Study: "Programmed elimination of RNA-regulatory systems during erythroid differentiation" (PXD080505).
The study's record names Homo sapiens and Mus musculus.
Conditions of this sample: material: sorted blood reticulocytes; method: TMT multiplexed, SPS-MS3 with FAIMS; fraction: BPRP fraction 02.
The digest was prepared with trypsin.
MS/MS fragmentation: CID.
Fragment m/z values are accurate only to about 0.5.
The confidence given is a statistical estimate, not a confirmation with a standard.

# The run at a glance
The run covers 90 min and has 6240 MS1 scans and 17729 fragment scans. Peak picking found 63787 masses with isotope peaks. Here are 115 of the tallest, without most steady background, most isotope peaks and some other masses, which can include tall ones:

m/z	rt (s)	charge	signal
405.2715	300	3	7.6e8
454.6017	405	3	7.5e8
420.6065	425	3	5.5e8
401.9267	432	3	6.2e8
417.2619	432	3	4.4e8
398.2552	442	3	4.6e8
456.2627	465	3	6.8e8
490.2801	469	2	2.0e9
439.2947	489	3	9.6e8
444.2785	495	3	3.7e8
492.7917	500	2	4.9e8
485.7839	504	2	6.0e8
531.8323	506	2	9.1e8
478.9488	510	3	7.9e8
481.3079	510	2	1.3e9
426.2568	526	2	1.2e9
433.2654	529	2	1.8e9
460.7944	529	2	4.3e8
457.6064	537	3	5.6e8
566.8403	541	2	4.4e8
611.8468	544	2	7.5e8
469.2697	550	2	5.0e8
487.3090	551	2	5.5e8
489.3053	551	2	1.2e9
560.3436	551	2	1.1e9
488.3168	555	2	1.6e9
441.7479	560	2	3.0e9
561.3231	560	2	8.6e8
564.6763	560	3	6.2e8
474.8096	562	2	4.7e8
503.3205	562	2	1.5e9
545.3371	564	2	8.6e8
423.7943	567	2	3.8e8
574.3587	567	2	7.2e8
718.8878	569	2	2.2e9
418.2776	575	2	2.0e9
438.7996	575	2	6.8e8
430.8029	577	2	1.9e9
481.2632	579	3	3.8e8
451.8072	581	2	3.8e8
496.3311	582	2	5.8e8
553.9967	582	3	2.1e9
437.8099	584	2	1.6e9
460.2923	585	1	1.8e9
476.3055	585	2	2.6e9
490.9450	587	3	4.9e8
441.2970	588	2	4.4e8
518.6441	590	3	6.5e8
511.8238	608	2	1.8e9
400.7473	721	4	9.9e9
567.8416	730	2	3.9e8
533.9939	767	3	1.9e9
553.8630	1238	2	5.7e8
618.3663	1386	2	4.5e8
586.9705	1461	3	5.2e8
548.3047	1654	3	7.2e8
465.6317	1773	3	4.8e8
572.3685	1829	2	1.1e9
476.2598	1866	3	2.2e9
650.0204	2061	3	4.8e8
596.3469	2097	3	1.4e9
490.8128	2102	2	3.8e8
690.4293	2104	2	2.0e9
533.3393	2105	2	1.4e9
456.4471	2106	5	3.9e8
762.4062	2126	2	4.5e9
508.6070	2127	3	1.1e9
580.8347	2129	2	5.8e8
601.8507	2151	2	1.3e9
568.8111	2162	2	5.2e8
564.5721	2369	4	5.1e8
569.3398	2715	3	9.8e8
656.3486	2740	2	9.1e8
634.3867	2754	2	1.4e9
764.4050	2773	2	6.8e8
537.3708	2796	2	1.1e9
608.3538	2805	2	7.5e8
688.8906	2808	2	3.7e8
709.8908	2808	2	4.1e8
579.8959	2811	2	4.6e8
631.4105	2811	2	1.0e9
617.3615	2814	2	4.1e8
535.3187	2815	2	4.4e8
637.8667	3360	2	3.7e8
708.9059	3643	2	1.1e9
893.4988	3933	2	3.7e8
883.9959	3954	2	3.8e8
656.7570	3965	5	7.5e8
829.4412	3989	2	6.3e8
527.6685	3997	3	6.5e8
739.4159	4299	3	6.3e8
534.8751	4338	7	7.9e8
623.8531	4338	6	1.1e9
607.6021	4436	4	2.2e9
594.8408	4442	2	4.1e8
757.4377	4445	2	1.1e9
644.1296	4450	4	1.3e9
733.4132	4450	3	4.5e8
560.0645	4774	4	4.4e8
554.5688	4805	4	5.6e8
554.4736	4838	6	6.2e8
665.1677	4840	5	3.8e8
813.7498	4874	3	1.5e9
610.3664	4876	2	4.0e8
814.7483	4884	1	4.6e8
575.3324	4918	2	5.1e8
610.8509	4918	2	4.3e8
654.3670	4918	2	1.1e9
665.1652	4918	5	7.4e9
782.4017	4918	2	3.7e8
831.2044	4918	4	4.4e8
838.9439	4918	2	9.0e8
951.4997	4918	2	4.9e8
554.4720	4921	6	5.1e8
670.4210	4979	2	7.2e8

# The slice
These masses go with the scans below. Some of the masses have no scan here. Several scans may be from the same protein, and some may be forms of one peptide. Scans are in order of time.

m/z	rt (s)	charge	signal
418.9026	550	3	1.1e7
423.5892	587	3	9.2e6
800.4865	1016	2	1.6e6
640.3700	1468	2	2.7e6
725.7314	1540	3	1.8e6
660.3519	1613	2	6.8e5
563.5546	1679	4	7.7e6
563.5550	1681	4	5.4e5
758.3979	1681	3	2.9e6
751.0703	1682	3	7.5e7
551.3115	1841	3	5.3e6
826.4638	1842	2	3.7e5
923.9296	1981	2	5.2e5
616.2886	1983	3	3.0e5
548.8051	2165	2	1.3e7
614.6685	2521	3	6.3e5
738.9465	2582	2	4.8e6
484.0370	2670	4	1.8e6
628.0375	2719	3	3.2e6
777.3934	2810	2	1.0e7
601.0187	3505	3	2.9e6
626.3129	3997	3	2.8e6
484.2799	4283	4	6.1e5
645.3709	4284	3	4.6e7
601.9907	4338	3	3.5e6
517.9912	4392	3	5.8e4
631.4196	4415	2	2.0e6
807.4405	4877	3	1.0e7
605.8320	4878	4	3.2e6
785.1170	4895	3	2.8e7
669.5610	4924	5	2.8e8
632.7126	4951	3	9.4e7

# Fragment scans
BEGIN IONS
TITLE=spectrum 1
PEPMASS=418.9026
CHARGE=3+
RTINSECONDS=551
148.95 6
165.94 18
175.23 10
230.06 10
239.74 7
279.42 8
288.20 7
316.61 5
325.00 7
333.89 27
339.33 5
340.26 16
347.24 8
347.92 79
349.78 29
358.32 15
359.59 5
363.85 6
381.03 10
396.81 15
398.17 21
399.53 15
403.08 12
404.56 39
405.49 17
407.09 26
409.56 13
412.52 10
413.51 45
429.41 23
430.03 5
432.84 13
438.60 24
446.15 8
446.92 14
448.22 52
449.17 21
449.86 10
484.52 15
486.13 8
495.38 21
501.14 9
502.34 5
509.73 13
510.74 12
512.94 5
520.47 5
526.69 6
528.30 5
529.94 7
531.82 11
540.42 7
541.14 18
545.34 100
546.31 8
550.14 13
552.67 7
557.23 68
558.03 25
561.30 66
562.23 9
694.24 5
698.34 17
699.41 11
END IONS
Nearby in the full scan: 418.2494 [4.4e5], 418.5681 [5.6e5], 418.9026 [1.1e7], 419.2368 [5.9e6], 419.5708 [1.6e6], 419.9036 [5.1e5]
Interpreted peaks: y1+ (175.23), y2+ (288.20), b4++ (347.92), y5++ (349.78), b1+ (358.32), b5++ (404.56), b2+ (429.41), y3+ (448.22), b6++ (484.52), b7++ (541.14), b3+ (557.23), b3+ 13C (558.03), y4+ (561.30), y4+ 13C (562.23), b4+ (694.24), y5+ (698.34)
Likeliest peptide: (tmt)-QAQHLC(cam)LR - 0.99

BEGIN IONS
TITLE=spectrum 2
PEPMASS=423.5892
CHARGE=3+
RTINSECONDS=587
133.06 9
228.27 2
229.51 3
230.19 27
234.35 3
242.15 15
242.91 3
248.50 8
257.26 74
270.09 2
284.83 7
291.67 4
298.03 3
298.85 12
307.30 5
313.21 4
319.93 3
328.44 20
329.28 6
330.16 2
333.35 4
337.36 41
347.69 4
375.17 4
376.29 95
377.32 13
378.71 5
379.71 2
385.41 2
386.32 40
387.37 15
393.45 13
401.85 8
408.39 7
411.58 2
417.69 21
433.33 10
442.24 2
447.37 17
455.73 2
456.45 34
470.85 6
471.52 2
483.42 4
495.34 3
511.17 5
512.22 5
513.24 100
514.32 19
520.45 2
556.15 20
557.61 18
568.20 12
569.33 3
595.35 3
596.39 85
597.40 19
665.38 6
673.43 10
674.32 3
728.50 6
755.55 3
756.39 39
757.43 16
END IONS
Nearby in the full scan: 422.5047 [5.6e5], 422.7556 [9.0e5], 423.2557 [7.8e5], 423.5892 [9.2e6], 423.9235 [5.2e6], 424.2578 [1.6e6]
Interpreted peaks: y2++ (257.26), b4++ (298.85), y3++ (337.36), y1+ (376.29), y1+ 13C (377.32), b2+ (386.32), b2+ 13C (387.37), precursor-H2O+++ (417.69), y5++ (442.24), b6++ (447.37), y6++ (470.85), b3+ (483.42), y2-H2O+ (495.34), y2+ (513.24), y2+ 13C (514.32), b4+ (596.39), b4+ 13C (597.40), y3+ (673.43), y3+ 13C (674.32), b5+ (756.39), b5+ 13C (757.43)
Likeliest peptide: (tmt)-VGPLC(cam)HK(tmt) - 0.99

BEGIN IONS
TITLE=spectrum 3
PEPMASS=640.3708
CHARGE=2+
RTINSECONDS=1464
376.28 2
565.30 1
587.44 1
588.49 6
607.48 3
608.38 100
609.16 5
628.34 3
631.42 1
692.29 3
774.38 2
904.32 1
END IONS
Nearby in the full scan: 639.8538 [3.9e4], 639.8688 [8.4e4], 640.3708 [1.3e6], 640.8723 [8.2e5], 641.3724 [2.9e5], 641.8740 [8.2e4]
Interpreted peaks: y1+ (376.28), y3+ (588.49), b4+ (692.29)
Likeliest peptide: (tmt)-M(ox)EADLVK(tmt) - 0.90

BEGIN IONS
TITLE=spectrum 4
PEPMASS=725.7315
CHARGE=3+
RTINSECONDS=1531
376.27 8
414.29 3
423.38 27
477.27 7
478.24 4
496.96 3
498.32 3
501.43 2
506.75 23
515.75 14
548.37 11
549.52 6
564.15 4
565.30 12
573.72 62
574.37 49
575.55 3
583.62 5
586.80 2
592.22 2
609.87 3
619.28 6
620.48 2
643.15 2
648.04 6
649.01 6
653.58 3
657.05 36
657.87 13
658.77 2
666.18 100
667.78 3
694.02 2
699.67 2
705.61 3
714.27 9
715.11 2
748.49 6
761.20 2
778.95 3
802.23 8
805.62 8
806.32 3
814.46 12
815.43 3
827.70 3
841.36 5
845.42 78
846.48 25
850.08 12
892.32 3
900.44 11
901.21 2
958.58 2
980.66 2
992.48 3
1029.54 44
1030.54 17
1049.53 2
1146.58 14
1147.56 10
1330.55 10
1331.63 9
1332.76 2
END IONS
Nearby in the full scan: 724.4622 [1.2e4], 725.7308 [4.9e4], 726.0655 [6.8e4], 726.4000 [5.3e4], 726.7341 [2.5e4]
Interpreted peaks: y1+ (376.27), y6++ (423.38), y2+ (477.27), y7++ (496.96), b8-NH3++ or b8-H2O++ (506.75), b8++ (515.75), y3+ (548.37), y9-NH3++ or y9-H2O++ (565.30), y9++ (573.72), y4+ (619.28), b11-H2O++ (657.05), b11++ (666.18), b12++ (714.27), y5+ (748.49), b13++ (778.95), y14++ (802.23), b14++ (814.46), y6+ (845.42), y6+ 13C (846.48), b15++ (850.08), b16++ (900.44), b7+ (958.58), y7+ (992.48), b8+ (1029.54), b8+ 13C (1030.54), y8+ (1049.53), y9+ (1146.58), y9+ 13C (1147.56), b11+ (1330.55), b11+ 13C (1331.63)
Likeliest peptide: SQK(tmt)PSNSAPGFPEAATK(tmt) - 0.99

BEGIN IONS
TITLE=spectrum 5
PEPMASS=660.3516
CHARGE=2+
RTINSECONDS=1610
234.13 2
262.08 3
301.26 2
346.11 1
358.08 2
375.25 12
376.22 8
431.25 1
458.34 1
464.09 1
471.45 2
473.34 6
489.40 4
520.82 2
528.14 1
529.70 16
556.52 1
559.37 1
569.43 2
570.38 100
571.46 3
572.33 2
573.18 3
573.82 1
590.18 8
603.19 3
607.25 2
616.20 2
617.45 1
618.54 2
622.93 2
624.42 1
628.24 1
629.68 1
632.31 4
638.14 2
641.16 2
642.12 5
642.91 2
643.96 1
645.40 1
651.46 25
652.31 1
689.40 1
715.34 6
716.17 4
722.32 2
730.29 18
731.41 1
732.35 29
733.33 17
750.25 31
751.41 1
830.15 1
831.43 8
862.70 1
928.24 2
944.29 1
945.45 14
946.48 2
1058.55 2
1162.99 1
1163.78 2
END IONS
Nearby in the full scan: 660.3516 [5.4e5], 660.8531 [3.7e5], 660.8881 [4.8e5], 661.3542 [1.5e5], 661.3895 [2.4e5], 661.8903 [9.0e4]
Interpreted peaks: b2+ (262.08), b3+ (375.25), y1+ (376.22), y2+ (473.34), b4+ (489.40), y7++ (529.70), y3+ (570.38), y3+ 13C (571.46), b5-NH3+ (573.18), b5+ (590.18), precursor-H2O++ (651.46), a6+ (722.32), y4+ (730.29), y4+ 13C (731.41), b6-H2O+ (732.35), b6-H2O+ 13C (733.33), b6+ (750.25), b6+ 13C (751.41), y5+ (831.43), y6+ (945.45), y6+ 13C (946.48)
Likeliest peptide: NFINTC(cam)PPK(tmt) - 0.99

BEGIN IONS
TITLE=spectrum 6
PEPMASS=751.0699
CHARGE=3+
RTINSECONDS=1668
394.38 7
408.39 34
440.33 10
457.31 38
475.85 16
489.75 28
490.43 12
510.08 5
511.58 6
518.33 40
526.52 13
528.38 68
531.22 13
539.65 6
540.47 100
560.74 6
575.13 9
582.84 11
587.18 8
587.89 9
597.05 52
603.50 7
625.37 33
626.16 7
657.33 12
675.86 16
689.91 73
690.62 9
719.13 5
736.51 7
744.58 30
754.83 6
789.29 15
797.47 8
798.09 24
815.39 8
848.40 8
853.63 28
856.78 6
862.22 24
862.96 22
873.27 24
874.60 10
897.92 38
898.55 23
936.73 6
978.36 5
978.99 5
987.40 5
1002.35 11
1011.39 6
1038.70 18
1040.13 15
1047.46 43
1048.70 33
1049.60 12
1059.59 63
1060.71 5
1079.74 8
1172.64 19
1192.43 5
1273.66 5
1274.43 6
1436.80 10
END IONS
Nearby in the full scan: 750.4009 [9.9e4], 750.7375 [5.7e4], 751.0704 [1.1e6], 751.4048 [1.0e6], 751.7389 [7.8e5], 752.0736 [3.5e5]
Interpreted peaks: b3++ (408.39), y4-NH3+ (440.33), y4+ (457.31), b4++ (489.75), y5+ (528.38), b5++ (540.47), b6++ (597.05), b7++ (625.37), y6+ (657.33), b8++ (689.91), y13++ (719.13), y7+ (744.58), b10++ (798.09), b11-H2O++ (853.63), b12++ (897.92), y10+ (1059.59), y10+ 13C (1060.71), b5+ (1079.74), y11+ (1172.64), y12+ (1273.66), y13+ (1436.80)
Likeliest peptide: (tmt)-K(tmt)VEYTLGEESEAPGQR - 0.99

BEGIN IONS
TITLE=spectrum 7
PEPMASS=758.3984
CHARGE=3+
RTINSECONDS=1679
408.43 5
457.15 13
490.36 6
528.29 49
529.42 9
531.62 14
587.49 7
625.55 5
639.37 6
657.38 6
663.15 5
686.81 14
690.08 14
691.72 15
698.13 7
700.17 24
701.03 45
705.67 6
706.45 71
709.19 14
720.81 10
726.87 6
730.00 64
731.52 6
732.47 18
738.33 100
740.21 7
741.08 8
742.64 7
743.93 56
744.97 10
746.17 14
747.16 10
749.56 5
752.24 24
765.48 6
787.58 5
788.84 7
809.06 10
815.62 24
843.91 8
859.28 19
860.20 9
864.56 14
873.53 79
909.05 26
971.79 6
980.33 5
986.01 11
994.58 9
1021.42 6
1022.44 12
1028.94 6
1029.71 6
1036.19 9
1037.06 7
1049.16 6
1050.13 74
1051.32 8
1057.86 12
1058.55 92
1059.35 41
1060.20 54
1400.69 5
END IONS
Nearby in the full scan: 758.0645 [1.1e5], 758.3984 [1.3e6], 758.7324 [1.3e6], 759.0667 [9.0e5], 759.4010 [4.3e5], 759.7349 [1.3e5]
Interpreted peaks: none
Likeliest peptide: no confident match

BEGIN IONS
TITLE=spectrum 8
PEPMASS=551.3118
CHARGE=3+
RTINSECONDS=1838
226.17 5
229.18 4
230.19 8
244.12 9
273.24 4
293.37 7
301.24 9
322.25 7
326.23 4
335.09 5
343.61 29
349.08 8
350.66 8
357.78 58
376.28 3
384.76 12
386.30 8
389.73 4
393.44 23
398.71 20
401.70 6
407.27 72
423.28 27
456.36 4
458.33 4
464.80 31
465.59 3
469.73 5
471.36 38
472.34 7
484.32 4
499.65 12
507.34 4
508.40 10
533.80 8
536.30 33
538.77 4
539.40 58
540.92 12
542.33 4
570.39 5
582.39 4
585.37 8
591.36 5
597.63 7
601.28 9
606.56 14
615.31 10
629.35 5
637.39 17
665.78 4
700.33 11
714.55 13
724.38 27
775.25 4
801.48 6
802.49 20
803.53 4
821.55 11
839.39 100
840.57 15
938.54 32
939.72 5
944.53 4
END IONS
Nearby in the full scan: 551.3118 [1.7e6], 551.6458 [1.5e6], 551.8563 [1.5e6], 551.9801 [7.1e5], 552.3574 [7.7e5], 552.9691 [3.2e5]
Interpreted peaks: y2+ (322.25), b4++ (357.78), b5++ (407.27), y3+ (423.28), b6++ (464.80), y8++ (469.73), b2+ (471.36), b2+ 13C (472.34), b7++ (508.40), y4+ (536.30), b3+ (585.37), y10++ (591.36), b9-H2O++ (606.56), b9++ (615.31), y5+ (637.39), b4+ (714.55), y6+ (724.38), y7+ (839.39), y7+ 13C (840.57), y8+ (938.54), y8+ 13C (939.72)
Likeliest peptide: IK(tmt)NEVDSTLTFR - 0.99

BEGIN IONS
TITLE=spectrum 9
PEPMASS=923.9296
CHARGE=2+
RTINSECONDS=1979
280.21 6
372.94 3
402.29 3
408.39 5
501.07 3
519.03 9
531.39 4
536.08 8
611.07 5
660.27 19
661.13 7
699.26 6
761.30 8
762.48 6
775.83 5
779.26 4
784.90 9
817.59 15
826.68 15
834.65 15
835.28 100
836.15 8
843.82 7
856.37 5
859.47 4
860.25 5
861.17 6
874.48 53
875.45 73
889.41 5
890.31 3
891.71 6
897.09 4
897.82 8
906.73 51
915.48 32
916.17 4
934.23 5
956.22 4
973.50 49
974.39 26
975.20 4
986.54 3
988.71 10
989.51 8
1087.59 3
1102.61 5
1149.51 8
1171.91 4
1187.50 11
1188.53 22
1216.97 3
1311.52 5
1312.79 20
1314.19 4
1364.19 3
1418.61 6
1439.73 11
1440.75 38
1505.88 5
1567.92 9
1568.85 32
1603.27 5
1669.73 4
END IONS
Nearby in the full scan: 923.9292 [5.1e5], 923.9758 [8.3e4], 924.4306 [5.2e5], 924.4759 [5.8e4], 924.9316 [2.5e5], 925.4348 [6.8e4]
Interpreted peaks: y2+ (280.21), a2+ (402.29), y3+ (408.39), y4-NH3+ (519.03), b3+ (531.39), y4+ (536.08), b4+ (660.27), b4+ 13C (661.13), y5+ (699.26), b5+ (761.30), b6-H2O+ (856.37), y6+ (859.47), b6+ (874.48), y7-NH3+ (956.22), y7+ (973.50), y7+ 13C (974.39), b7+ (988.71), b7+ 13C (989.51), y9+ (1187.50), b9+ (1311.52), b10+ (1439.73), b11+ (1567.92)
Likeliest peptide: (tmt)-LSTETINC(cam)YQQTC(cam) - 0.99

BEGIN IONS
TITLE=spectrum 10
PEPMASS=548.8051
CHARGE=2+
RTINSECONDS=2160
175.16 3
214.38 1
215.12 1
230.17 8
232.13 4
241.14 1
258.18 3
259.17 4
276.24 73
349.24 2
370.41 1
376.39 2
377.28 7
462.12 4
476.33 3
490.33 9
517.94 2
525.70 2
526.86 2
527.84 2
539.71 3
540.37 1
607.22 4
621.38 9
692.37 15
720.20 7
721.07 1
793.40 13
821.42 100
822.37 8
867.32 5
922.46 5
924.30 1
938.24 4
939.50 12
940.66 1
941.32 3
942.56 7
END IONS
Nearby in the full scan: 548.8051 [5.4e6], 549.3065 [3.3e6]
Interpreted peaks: y1+ (175.16), y2-H2O+ (258.18), y2-NH3+ (259.17), y2+ (276.24), a1+ (349.24), b1+ (377.28), y4+ (476.33), b2+ (490.33), precursor-H2O++ (539.71), y5+ (607.22), b3+ (621.38), b4+ (692.37), a5+ (793.40), b5+ (821.42), b5+ 13C (822.37), b6+ (922.46)
Likeliest peptide: (tmt)-FLMAETR - 0.99

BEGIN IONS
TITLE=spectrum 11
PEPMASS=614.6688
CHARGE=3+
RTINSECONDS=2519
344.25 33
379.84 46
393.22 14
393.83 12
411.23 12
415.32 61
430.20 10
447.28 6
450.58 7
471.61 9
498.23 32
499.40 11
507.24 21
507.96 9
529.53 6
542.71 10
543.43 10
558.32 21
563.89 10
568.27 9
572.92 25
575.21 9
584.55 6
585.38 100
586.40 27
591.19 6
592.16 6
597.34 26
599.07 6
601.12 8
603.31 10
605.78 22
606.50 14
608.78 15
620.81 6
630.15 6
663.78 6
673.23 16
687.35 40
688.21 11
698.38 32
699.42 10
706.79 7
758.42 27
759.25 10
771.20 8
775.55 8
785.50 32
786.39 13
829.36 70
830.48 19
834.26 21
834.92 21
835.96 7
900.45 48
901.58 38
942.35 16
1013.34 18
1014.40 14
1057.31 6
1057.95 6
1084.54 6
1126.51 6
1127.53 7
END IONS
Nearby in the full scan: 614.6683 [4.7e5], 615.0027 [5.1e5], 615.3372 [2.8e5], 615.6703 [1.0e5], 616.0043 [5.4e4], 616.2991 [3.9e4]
Interpreted peaks: b4++ (344.25), b5++ or y11-H2O+++ (379.84), y7++ or y3-H2O+ (393.22), y3+ (411.23), b6++ (415.32), b2+ (430.20), y8++ (450.58), b7++ or y13+++ (471.61), y4+ (498.23), y4+ 13C (499.40), y9++ (507.24), b8++ (529.53), y10++ (542.71), b3+ (558.32), b9-H2O++ (563.89), y5-NH3+ (568.27), b9++ (572.92), y5+ (585.38), y5+ 13C (586.40), precursor-H2O+++ (608.78), b11-H2O++ (663.78), b4+ (687.35), b4+ 13C (688.21), y6+ (698.38), y6+ 13C (699.42), y13++ (706.79), b5+ (758.42), b5+ 13C (759.25), y7+ (785.50), y7+ 13C (786.39), b6+ (829.36), b6+ 13C (830.48), b14++ (834.92), y8+ (900.45), y10+ (1084.54), b9-H2O+ (1126.51), b9-NH3+ (1127.53)
Likeliest peptide: (tmt)-TVQEAALDSISSHVR - 0.99

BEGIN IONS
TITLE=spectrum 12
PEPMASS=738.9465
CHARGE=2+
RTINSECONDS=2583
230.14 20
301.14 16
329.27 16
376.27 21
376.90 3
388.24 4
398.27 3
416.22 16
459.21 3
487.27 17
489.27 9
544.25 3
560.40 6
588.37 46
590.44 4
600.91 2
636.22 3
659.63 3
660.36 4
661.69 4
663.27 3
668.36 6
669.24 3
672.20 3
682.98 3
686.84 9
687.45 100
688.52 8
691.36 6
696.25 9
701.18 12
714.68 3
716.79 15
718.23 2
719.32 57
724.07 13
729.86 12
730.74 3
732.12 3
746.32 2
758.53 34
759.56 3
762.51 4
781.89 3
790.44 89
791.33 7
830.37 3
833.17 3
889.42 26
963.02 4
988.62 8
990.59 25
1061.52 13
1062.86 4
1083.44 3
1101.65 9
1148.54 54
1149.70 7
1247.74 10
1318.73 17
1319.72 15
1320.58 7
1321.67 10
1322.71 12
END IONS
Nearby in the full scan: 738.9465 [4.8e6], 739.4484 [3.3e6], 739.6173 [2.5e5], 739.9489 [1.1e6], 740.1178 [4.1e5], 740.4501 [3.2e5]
Interpreted peaks: a1+ (301.14), b1+ (329.27), y1+ (376.27), a2+ (388.24), b2-H2O+ (398.27), b2+ (416.22), b3+ (487.27), y2+ (489.27), a4+ (560.40), b4+ (588.37), y3+ (590.44), y4+ (687.45), y4+ 13C (688.52), a5+ (691.36), b5+ (719.32), precursor-H2O++ (729.86), y5+ (758.53), y5+ 13C (759.56), a6+ (762.51), b6+ (790.44), b6+ 13C (791.33), y6+ (889.42), b8+ (988.62), y7+ (990.59), y8+ (1061.52), b9+ (1101.65), y9+ (1148.54), y9+ 13C (1149.70)
Likeliest peptide: (tmt)-VSATMAPTLK(tmt) - 0.99

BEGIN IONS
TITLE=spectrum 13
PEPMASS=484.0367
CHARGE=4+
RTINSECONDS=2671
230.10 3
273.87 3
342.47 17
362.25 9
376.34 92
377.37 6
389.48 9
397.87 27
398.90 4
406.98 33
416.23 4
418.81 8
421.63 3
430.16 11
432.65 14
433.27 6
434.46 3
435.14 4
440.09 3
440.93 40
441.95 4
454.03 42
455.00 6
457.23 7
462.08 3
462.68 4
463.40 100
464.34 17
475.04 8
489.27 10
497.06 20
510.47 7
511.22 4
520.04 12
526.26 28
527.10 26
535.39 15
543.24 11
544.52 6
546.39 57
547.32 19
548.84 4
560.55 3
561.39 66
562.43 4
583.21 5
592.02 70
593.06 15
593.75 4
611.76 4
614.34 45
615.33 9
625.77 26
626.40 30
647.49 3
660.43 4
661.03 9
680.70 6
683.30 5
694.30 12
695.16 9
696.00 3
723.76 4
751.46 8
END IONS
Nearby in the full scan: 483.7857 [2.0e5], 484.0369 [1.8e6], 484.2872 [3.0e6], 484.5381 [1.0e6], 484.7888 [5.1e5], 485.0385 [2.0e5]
Interpreted peaks: y1+ (376.34), y1+ 13C (377.37), y5++ (406.98), b2+ (430.16), b6++ (432.65), y9+++ (440.93), b10+++ (463.40), y2+ (489.27), b7++ (497.06), b12+++ (520.04), y7++ (535.39), b3+ (543.24), y3+ (546.39), y3+ 13C (547.32), b8++ (561.39), y8++ (592.02), b4+ (614.34), b4+ 13C (615.33), b9++ (625.77), y9++ (660.43), y4+ (683.30), b10++ (694.30), b5+ (751.46)
Likeliest peptide: (tmt)-SLLAHLQEEHGLK(tmt) - 0.99

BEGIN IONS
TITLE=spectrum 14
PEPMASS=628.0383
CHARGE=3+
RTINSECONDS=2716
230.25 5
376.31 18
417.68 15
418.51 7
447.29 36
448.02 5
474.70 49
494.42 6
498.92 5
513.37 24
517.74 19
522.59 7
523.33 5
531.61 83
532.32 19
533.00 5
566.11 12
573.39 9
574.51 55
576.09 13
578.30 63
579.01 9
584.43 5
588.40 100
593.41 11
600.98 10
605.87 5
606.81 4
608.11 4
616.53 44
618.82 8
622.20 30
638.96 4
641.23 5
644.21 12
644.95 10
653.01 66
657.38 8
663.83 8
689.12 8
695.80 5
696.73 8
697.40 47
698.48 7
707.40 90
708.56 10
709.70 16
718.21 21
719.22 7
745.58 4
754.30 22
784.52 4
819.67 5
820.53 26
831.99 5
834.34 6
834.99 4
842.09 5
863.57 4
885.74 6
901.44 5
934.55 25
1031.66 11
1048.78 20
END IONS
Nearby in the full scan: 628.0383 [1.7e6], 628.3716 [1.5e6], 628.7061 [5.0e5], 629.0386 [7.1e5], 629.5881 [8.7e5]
Interpreted peaks: y1+ (376.31), b6++ (417.68), y2+ (447.29), b7++ (474.70), b3+ (513.37), b8++ (531.61), y3+ (578.30), y8-H2O++ (584.43), b9++ (588.40), y8++ (593.41), precursor-H2O+++ (622.20), b10++ (653.01), b5+ (697.40), b5+ 13C (698.48), y4+ (707.40), y4+ 13C (708.56), b11++ (718.21), b12++ (754.30), y5+ (820.53), y6+ (934.55)
Likeliest peptide: (tmt)-ALVIAHNNIEMAK(tmt) - 0.99

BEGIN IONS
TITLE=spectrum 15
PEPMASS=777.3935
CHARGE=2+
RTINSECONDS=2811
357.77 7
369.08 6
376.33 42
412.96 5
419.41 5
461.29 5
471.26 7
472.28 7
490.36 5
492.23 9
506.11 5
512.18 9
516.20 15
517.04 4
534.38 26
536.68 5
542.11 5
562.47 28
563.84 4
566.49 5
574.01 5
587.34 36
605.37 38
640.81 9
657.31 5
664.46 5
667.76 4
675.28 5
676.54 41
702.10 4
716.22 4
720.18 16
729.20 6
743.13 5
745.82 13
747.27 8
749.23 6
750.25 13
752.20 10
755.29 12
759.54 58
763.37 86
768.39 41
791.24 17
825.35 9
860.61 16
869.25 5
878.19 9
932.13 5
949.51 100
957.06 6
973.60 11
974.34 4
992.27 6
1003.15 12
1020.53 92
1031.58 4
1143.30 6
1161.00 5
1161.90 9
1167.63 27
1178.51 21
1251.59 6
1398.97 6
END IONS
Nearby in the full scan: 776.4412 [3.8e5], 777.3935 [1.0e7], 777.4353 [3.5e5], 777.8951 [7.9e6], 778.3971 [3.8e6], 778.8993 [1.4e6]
Interpreted peaks: b4-H2O+ (369.08), y1+ (376.33), b5-H2O+ (516.20), b5-H2O+ 13C (517.04), b5+ (534.38), y3+ (562.47), b6-H2O+ (587.34), b6+ (605.37), y9++ (640.81), y4+ (676.54), y11++ (720.18), y5+ (763.37), precursor-H2O++ (768.39), b7+ (791.24), b8-H2O+ (860.61), b8+ (878.19), y6+ (949.51), b9-H2O+ (974.34), y7+ (1020.53), b10-H2O+ (1031.58), y8+ (1167.63), b11+ (1178.51)
Likeliest peptide: DGTLFAWSNGEK(tmt) - 0.99

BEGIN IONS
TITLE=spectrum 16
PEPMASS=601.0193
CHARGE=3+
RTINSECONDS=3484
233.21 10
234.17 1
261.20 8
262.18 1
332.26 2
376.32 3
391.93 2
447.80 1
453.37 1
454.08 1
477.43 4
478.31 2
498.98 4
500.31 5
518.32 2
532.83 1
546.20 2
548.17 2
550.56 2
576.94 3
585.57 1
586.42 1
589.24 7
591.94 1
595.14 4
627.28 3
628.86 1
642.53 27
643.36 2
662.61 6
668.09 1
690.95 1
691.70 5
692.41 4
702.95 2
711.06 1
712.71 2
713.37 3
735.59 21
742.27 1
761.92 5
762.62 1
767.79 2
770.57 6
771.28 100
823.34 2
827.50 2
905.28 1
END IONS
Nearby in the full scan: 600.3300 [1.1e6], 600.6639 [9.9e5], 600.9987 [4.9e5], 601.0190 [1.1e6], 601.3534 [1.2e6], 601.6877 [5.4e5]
Interpreted peaks: none
Likeliest peptide: none found

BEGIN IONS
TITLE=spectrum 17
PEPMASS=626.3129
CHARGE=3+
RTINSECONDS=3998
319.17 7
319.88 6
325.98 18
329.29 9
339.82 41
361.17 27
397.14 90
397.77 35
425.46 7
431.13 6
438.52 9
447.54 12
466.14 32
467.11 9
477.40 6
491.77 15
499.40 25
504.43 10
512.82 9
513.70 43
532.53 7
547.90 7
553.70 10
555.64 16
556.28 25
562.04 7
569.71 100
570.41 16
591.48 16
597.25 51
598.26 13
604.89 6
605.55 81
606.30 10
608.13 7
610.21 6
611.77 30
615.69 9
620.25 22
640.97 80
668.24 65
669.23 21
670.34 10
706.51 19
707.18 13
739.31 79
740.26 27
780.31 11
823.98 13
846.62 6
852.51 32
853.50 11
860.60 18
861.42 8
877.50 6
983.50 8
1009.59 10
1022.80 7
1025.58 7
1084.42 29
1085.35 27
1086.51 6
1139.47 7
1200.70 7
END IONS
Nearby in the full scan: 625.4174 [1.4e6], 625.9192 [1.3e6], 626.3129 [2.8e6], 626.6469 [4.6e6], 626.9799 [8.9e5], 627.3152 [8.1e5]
Interpreted peaks: y3+ (319.17), b3++ (339.82), y7-H2O++ (361.17), b4++ (397.14), y4+ (466.14), y4+ 13C (467.11), b6++ (513.70), b7++ (569.71), y5+ (597.25), y5+ 13C (598.26), b8++ (605.55), precursor-H2O+++ (620.25), b9++ (640.97), y6+ (668.24), y6+ 13C (669.23), b10++ (706.51), y7+ (739.31), y7+ 13C (740.26), b11++ (780.31), y9+ (983.50), b6+ (1025.58), y10+ (1084.42)
Likeliest peptide: (tmt)-RYEDTMLAAMFSGR - 0.99

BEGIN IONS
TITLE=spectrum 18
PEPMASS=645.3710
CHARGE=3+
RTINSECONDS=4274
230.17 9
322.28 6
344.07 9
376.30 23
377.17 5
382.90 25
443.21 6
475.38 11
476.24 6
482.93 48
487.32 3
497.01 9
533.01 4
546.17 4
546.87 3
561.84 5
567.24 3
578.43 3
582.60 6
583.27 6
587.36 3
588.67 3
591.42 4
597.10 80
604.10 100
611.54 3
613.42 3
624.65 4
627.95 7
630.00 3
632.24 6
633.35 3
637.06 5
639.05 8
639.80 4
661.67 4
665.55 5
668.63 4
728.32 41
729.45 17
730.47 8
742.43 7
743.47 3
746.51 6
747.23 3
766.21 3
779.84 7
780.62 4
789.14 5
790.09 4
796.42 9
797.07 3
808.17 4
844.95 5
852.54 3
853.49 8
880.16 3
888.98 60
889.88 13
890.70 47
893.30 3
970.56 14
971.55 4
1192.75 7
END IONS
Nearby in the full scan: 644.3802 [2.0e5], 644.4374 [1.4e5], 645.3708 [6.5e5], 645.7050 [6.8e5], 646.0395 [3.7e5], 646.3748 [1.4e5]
Interpreted peaks: b1+ (344.07), y1+ (376.30), y1+ 13C (377.17), b2+ (443.21), y2+ (475.38), y7++ (482.93), b9++ (597.10), y9++ (604.10), b4+ (613.42), y10++ (661.67), b5+ (728.32), b5+ 13C (729.45), y5+ (742.43), y5+ 13C (743.47), y12++ (746.51), y13++ (796.42), b7+ (970.56), b7+ 13C (971.55), b9+ (1192.75)
Likeliest peptide: (tmt)-NVGLDIEAEVPAVK(tmt) and a sodium ion in place of a proton (+21.982 Da), position not fixed by the fragments - 0.90

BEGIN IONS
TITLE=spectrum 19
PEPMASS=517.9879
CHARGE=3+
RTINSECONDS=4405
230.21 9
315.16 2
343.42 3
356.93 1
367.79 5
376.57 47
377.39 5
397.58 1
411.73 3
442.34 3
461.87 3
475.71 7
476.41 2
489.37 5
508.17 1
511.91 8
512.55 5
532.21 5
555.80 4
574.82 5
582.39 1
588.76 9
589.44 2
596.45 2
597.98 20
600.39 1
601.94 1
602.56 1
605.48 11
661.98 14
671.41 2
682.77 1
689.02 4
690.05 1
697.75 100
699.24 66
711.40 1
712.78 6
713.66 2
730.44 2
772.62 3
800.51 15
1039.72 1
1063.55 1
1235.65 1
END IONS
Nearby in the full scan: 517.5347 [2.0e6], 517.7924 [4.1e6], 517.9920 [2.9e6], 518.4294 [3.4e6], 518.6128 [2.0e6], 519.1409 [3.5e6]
Interpreted peaks: b1+ (343.42), y1+ (376.57), y1+ 13C (377.39), b6++ (411.73), b2+ (442.34), b7++ (475.71), y2+ (489.37), y8++ (555.80), b9++ (588.76), y9-H2O++ (596.45), y9++ (605.48), y7+ (1039.72)
Likeliest peptide: (tmt)-LVASAEQLLK(tmt) plus a sodium ion in place of a proton (+21.982 Da), site not determined - 0.90

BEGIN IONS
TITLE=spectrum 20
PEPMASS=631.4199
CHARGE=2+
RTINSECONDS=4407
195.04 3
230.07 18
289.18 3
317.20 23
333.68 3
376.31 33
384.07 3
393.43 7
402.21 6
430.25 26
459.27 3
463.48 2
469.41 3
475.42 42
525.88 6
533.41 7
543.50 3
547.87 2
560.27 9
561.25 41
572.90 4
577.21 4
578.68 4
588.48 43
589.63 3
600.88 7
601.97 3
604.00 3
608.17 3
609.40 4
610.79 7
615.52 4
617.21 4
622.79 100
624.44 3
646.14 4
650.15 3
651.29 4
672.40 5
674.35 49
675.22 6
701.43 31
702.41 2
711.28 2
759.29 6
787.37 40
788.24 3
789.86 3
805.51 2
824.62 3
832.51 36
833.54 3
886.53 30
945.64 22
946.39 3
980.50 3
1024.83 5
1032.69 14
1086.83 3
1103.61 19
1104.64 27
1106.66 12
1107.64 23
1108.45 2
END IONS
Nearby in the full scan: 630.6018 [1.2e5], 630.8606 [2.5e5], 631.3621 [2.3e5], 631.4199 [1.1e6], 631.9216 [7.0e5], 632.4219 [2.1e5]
Interpreted peaks: a1+ (289.18), b1+ (317.20), y1+ (376.31), a2+ (402.21), b2+ (430.25), y2+ (475.42), a3+ (533.41), b3+ (561.25), y3+ (588.48), y3+ 13C (589.63), precursor-H2O++ (622.79), b4+ (674.35), b4+ 13C (675.22), y4+ (701.43), y4+ 13C (702.41), b5+ (787.37), b5+ 13C (788.24), y5+ (832.51), y5+ 13C (833.54), b6+ (886.53), y6+ (945.64)
Likeliest peptide: (tmt)-SLMLLVK(tmt) - 0.99

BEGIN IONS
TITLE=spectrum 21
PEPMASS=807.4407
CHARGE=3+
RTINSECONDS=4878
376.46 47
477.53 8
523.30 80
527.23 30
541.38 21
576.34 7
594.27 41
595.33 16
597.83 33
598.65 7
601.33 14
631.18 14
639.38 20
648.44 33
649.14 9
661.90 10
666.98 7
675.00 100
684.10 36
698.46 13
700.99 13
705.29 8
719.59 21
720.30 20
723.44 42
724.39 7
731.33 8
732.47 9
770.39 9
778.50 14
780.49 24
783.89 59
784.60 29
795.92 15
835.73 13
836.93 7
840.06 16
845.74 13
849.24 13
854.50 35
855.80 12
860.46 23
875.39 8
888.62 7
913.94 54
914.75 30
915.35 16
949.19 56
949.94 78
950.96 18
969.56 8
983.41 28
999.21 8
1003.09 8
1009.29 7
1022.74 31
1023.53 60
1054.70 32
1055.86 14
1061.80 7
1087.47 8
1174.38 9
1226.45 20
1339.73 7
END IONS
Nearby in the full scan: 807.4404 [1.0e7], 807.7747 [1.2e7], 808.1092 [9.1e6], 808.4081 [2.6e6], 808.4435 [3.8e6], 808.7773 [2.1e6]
Interpreted peaks: y1+ (376.46), y2+ (523.30), b8++ (541.38), y3-H2O+ (576.34), y3+ (594.27), y3+ 13C (595.33), b9++ (597.83), b10-H2O++ (639.38), b10++ (648.44), b11-H2O++ (675.00), b11++ (684.10), y4-H2O+ (705.29), b12++ (719.59), y11++ (720.30), y4+ (723.44), y4+ 13C (724.39), b13++ (783.89), b14++ (849.24), y5+ (854.50), y14++ (860.46), b15++ (913.94), b16++ (949.94), y6+ (983.41), y7+ (1054.70), y7+ 13C (1055.86), y9+ (1226.45), y10+ (1339.73)
Likeliest peptide: (tmt)-LPNFGSHVLTAAEMEAFK(tmt) - 0.99

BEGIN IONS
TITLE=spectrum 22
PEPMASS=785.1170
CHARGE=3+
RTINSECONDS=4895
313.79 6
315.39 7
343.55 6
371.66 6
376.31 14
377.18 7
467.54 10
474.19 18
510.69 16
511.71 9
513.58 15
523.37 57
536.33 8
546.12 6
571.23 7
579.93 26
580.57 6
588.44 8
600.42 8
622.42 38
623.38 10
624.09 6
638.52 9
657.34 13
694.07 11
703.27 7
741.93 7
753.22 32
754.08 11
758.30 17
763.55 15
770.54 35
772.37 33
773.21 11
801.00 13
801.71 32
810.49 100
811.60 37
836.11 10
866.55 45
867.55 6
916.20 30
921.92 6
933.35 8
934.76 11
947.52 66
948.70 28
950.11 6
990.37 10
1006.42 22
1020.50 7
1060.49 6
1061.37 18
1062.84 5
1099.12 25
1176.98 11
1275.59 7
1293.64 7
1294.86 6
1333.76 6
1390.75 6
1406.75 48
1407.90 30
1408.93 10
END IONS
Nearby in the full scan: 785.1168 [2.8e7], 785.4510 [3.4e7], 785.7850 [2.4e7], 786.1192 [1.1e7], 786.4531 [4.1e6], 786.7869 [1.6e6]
Interpreted peaks: a1+ (315.39), y1+ (376.31), b7++ (467.54), y6++ or y11+++ (474.19), y2+ (523.37), y8++ (580.57), b4+ (600.42), y3+ (622.42), y3+ 13C (623.38), y9++ (624.09), b11-H2O++ (638.52), b5+ (657.34), b13-H2O++ (763.55), b6+ (770.54), b13++ (772.37), b14++ (801.00), y5+ (810.49), y5+ 13C (811.60), b15++ (866.55), b16++ (916.20), y6+ (947.52), y6+ 13C (948.70), y17++ (1006.42), b8+ (1020.50), y7+ (1060.49), b11+ (1293.64), y10+ (1333.76), b12+ (1406.75), b12+ 13C (1407.90)
Likeliest peptide: (tmt)-ILGSGIYSSSVLHGMVFK(tmt) - 0.99

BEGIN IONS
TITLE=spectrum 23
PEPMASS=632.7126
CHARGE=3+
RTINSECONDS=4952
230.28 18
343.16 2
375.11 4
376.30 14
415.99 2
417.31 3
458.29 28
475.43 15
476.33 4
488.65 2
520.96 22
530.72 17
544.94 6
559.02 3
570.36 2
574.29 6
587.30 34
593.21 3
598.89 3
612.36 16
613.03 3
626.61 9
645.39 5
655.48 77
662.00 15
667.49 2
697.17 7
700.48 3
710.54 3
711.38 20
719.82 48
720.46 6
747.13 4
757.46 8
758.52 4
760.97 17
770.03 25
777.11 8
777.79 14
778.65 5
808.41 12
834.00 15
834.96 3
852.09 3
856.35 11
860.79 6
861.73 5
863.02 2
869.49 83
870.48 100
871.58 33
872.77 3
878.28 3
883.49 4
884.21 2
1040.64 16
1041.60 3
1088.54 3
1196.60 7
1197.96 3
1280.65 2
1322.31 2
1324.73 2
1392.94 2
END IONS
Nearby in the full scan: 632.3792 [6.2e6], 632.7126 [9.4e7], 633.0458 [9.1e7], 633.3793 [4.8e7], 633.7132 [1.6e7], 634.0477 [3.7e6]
Interpreted peaks: none
Likeliest peptide: none found

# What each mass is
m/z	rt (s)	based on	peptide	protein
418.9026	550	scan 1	(tmt)-QAQHLC(cam)LR	Uba7
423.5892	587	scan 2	(tmt)-VGPLC(cam)HK(tmt)	Uba7
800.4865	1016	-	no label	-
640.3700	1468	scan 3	(tmt)-M(ox)EADLVK(tmt)	Qars1
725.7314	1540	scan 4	SQK(tmt)PSNSAPGFPEAATK(tmt)	Oas3
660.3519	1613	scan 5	NFINTC(cam)PPK(tmt)	Oas3
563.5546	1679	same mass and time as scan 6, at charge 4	(tmt)-K(tmt)VEYTLGEESEAPGQR	Eif4g1
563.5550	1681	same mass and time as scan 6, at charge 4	(tmt)-K(tmt)VEYTLGEESEAPGQR	Eif4g1
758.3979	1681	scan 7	no label	-
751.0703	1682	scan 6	(tmt)-K(tmt)VEYTLGEESEAPGQR	Eif4g1
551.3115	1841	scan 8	IK(tmt)NEVDSTLTFR	Sdhb
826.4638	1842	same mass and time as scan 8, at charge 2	IK(tmt)NEVDSTLTFR	Sdhb
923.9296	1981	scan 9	(tmt)-LSTETINC(cam)YQQTC(cam)	Uba7
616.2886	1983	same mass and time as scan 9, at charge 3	(tmt)-LSTETINC(cam)YQQTC(cam)	Uba7
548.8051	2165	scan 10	(tmt)-FLMAETR	Uba7
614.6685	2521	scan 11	(tmt)-TVQEAALDSISSHVR	Oas3
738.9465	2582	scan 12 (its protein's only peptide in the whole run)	(tmt)-VSATMAPTLK(tmt)	Slc43a1 (rests on one peptide)
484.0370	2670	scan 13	(tmt)-SLLAHLQEEHGLK(tmt)	Uba7
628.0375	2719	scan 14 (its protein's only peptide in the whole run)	(tmt)-ALVIAHNNIEMAK(tmt)	Cbl (rests on one peptide)
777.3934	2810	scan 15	DGTLFAWSNGEK(tmt)	Eif2a
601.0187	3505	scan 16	no label	-
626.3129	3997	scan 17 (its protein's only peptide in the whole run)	(tmt)-RYEDTMLAAMFSGR	Kctd7 (rests on one peptide)
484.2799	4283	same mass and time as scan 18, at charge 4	(tmt)-NVGLDIEAEVPAVK(tmt) plus a sodium ion in place of a proton (+21.982 Da), site not determined	Cct8
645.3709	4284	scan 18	(tmt)-NVGLDIEAEVPAVK(tmt) with a sodium ion in place of a proton (+21.982 Da); the site is not settled	Cct8
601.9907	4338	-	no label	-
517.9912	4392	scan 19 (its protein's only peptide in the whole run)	(tmt)-LVASAEQLLK(tmt) plus a sodium ion in place of a proton (+21.982 Da), site not determined	Dpp3 (rests on one peptide)
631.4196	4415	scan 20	(tmt)-SLMLLVK(tmt)	Oas3
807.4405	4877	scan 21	(tmt)-LPNFGSHVLTAAEMEAFK(tmt)	Gapvd1
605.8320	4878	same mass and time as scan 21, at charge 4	(tmt)-LPNFGSHVLTAAEMEAFK(tmt)	Gapvd1
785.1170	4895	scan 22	(tmt)-ILGSGIYSSSVLHGMVFK(tmt)	Cct8
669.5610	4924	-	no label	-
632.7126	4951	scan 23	no label	-

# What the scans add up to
- Scans 1, 2, 9, 10 and 13: 5 peptides of Ubiquitin-like modifier-activating enzyme 7 (Uba7, Q9DBK7). These scans cover residues 126-132, 137-143, 612-624, 895-907 and 928-935 of its 977 residues.
- Scans 4, 5, 11 and 20: 4 peptides of 2'-5'-oligoadenylate synthase 3 (Oas3, Q8VI93). These scans cover residues 378-394, 418-432, 640-648 and 651-657 of its 1138 residues.
- Scans 18 and 22: 2 peptides of T-complex protein 1 subunit theta (Cct8, P42932). These scans cover residues 207-224 and 477-490 of its 548 residues.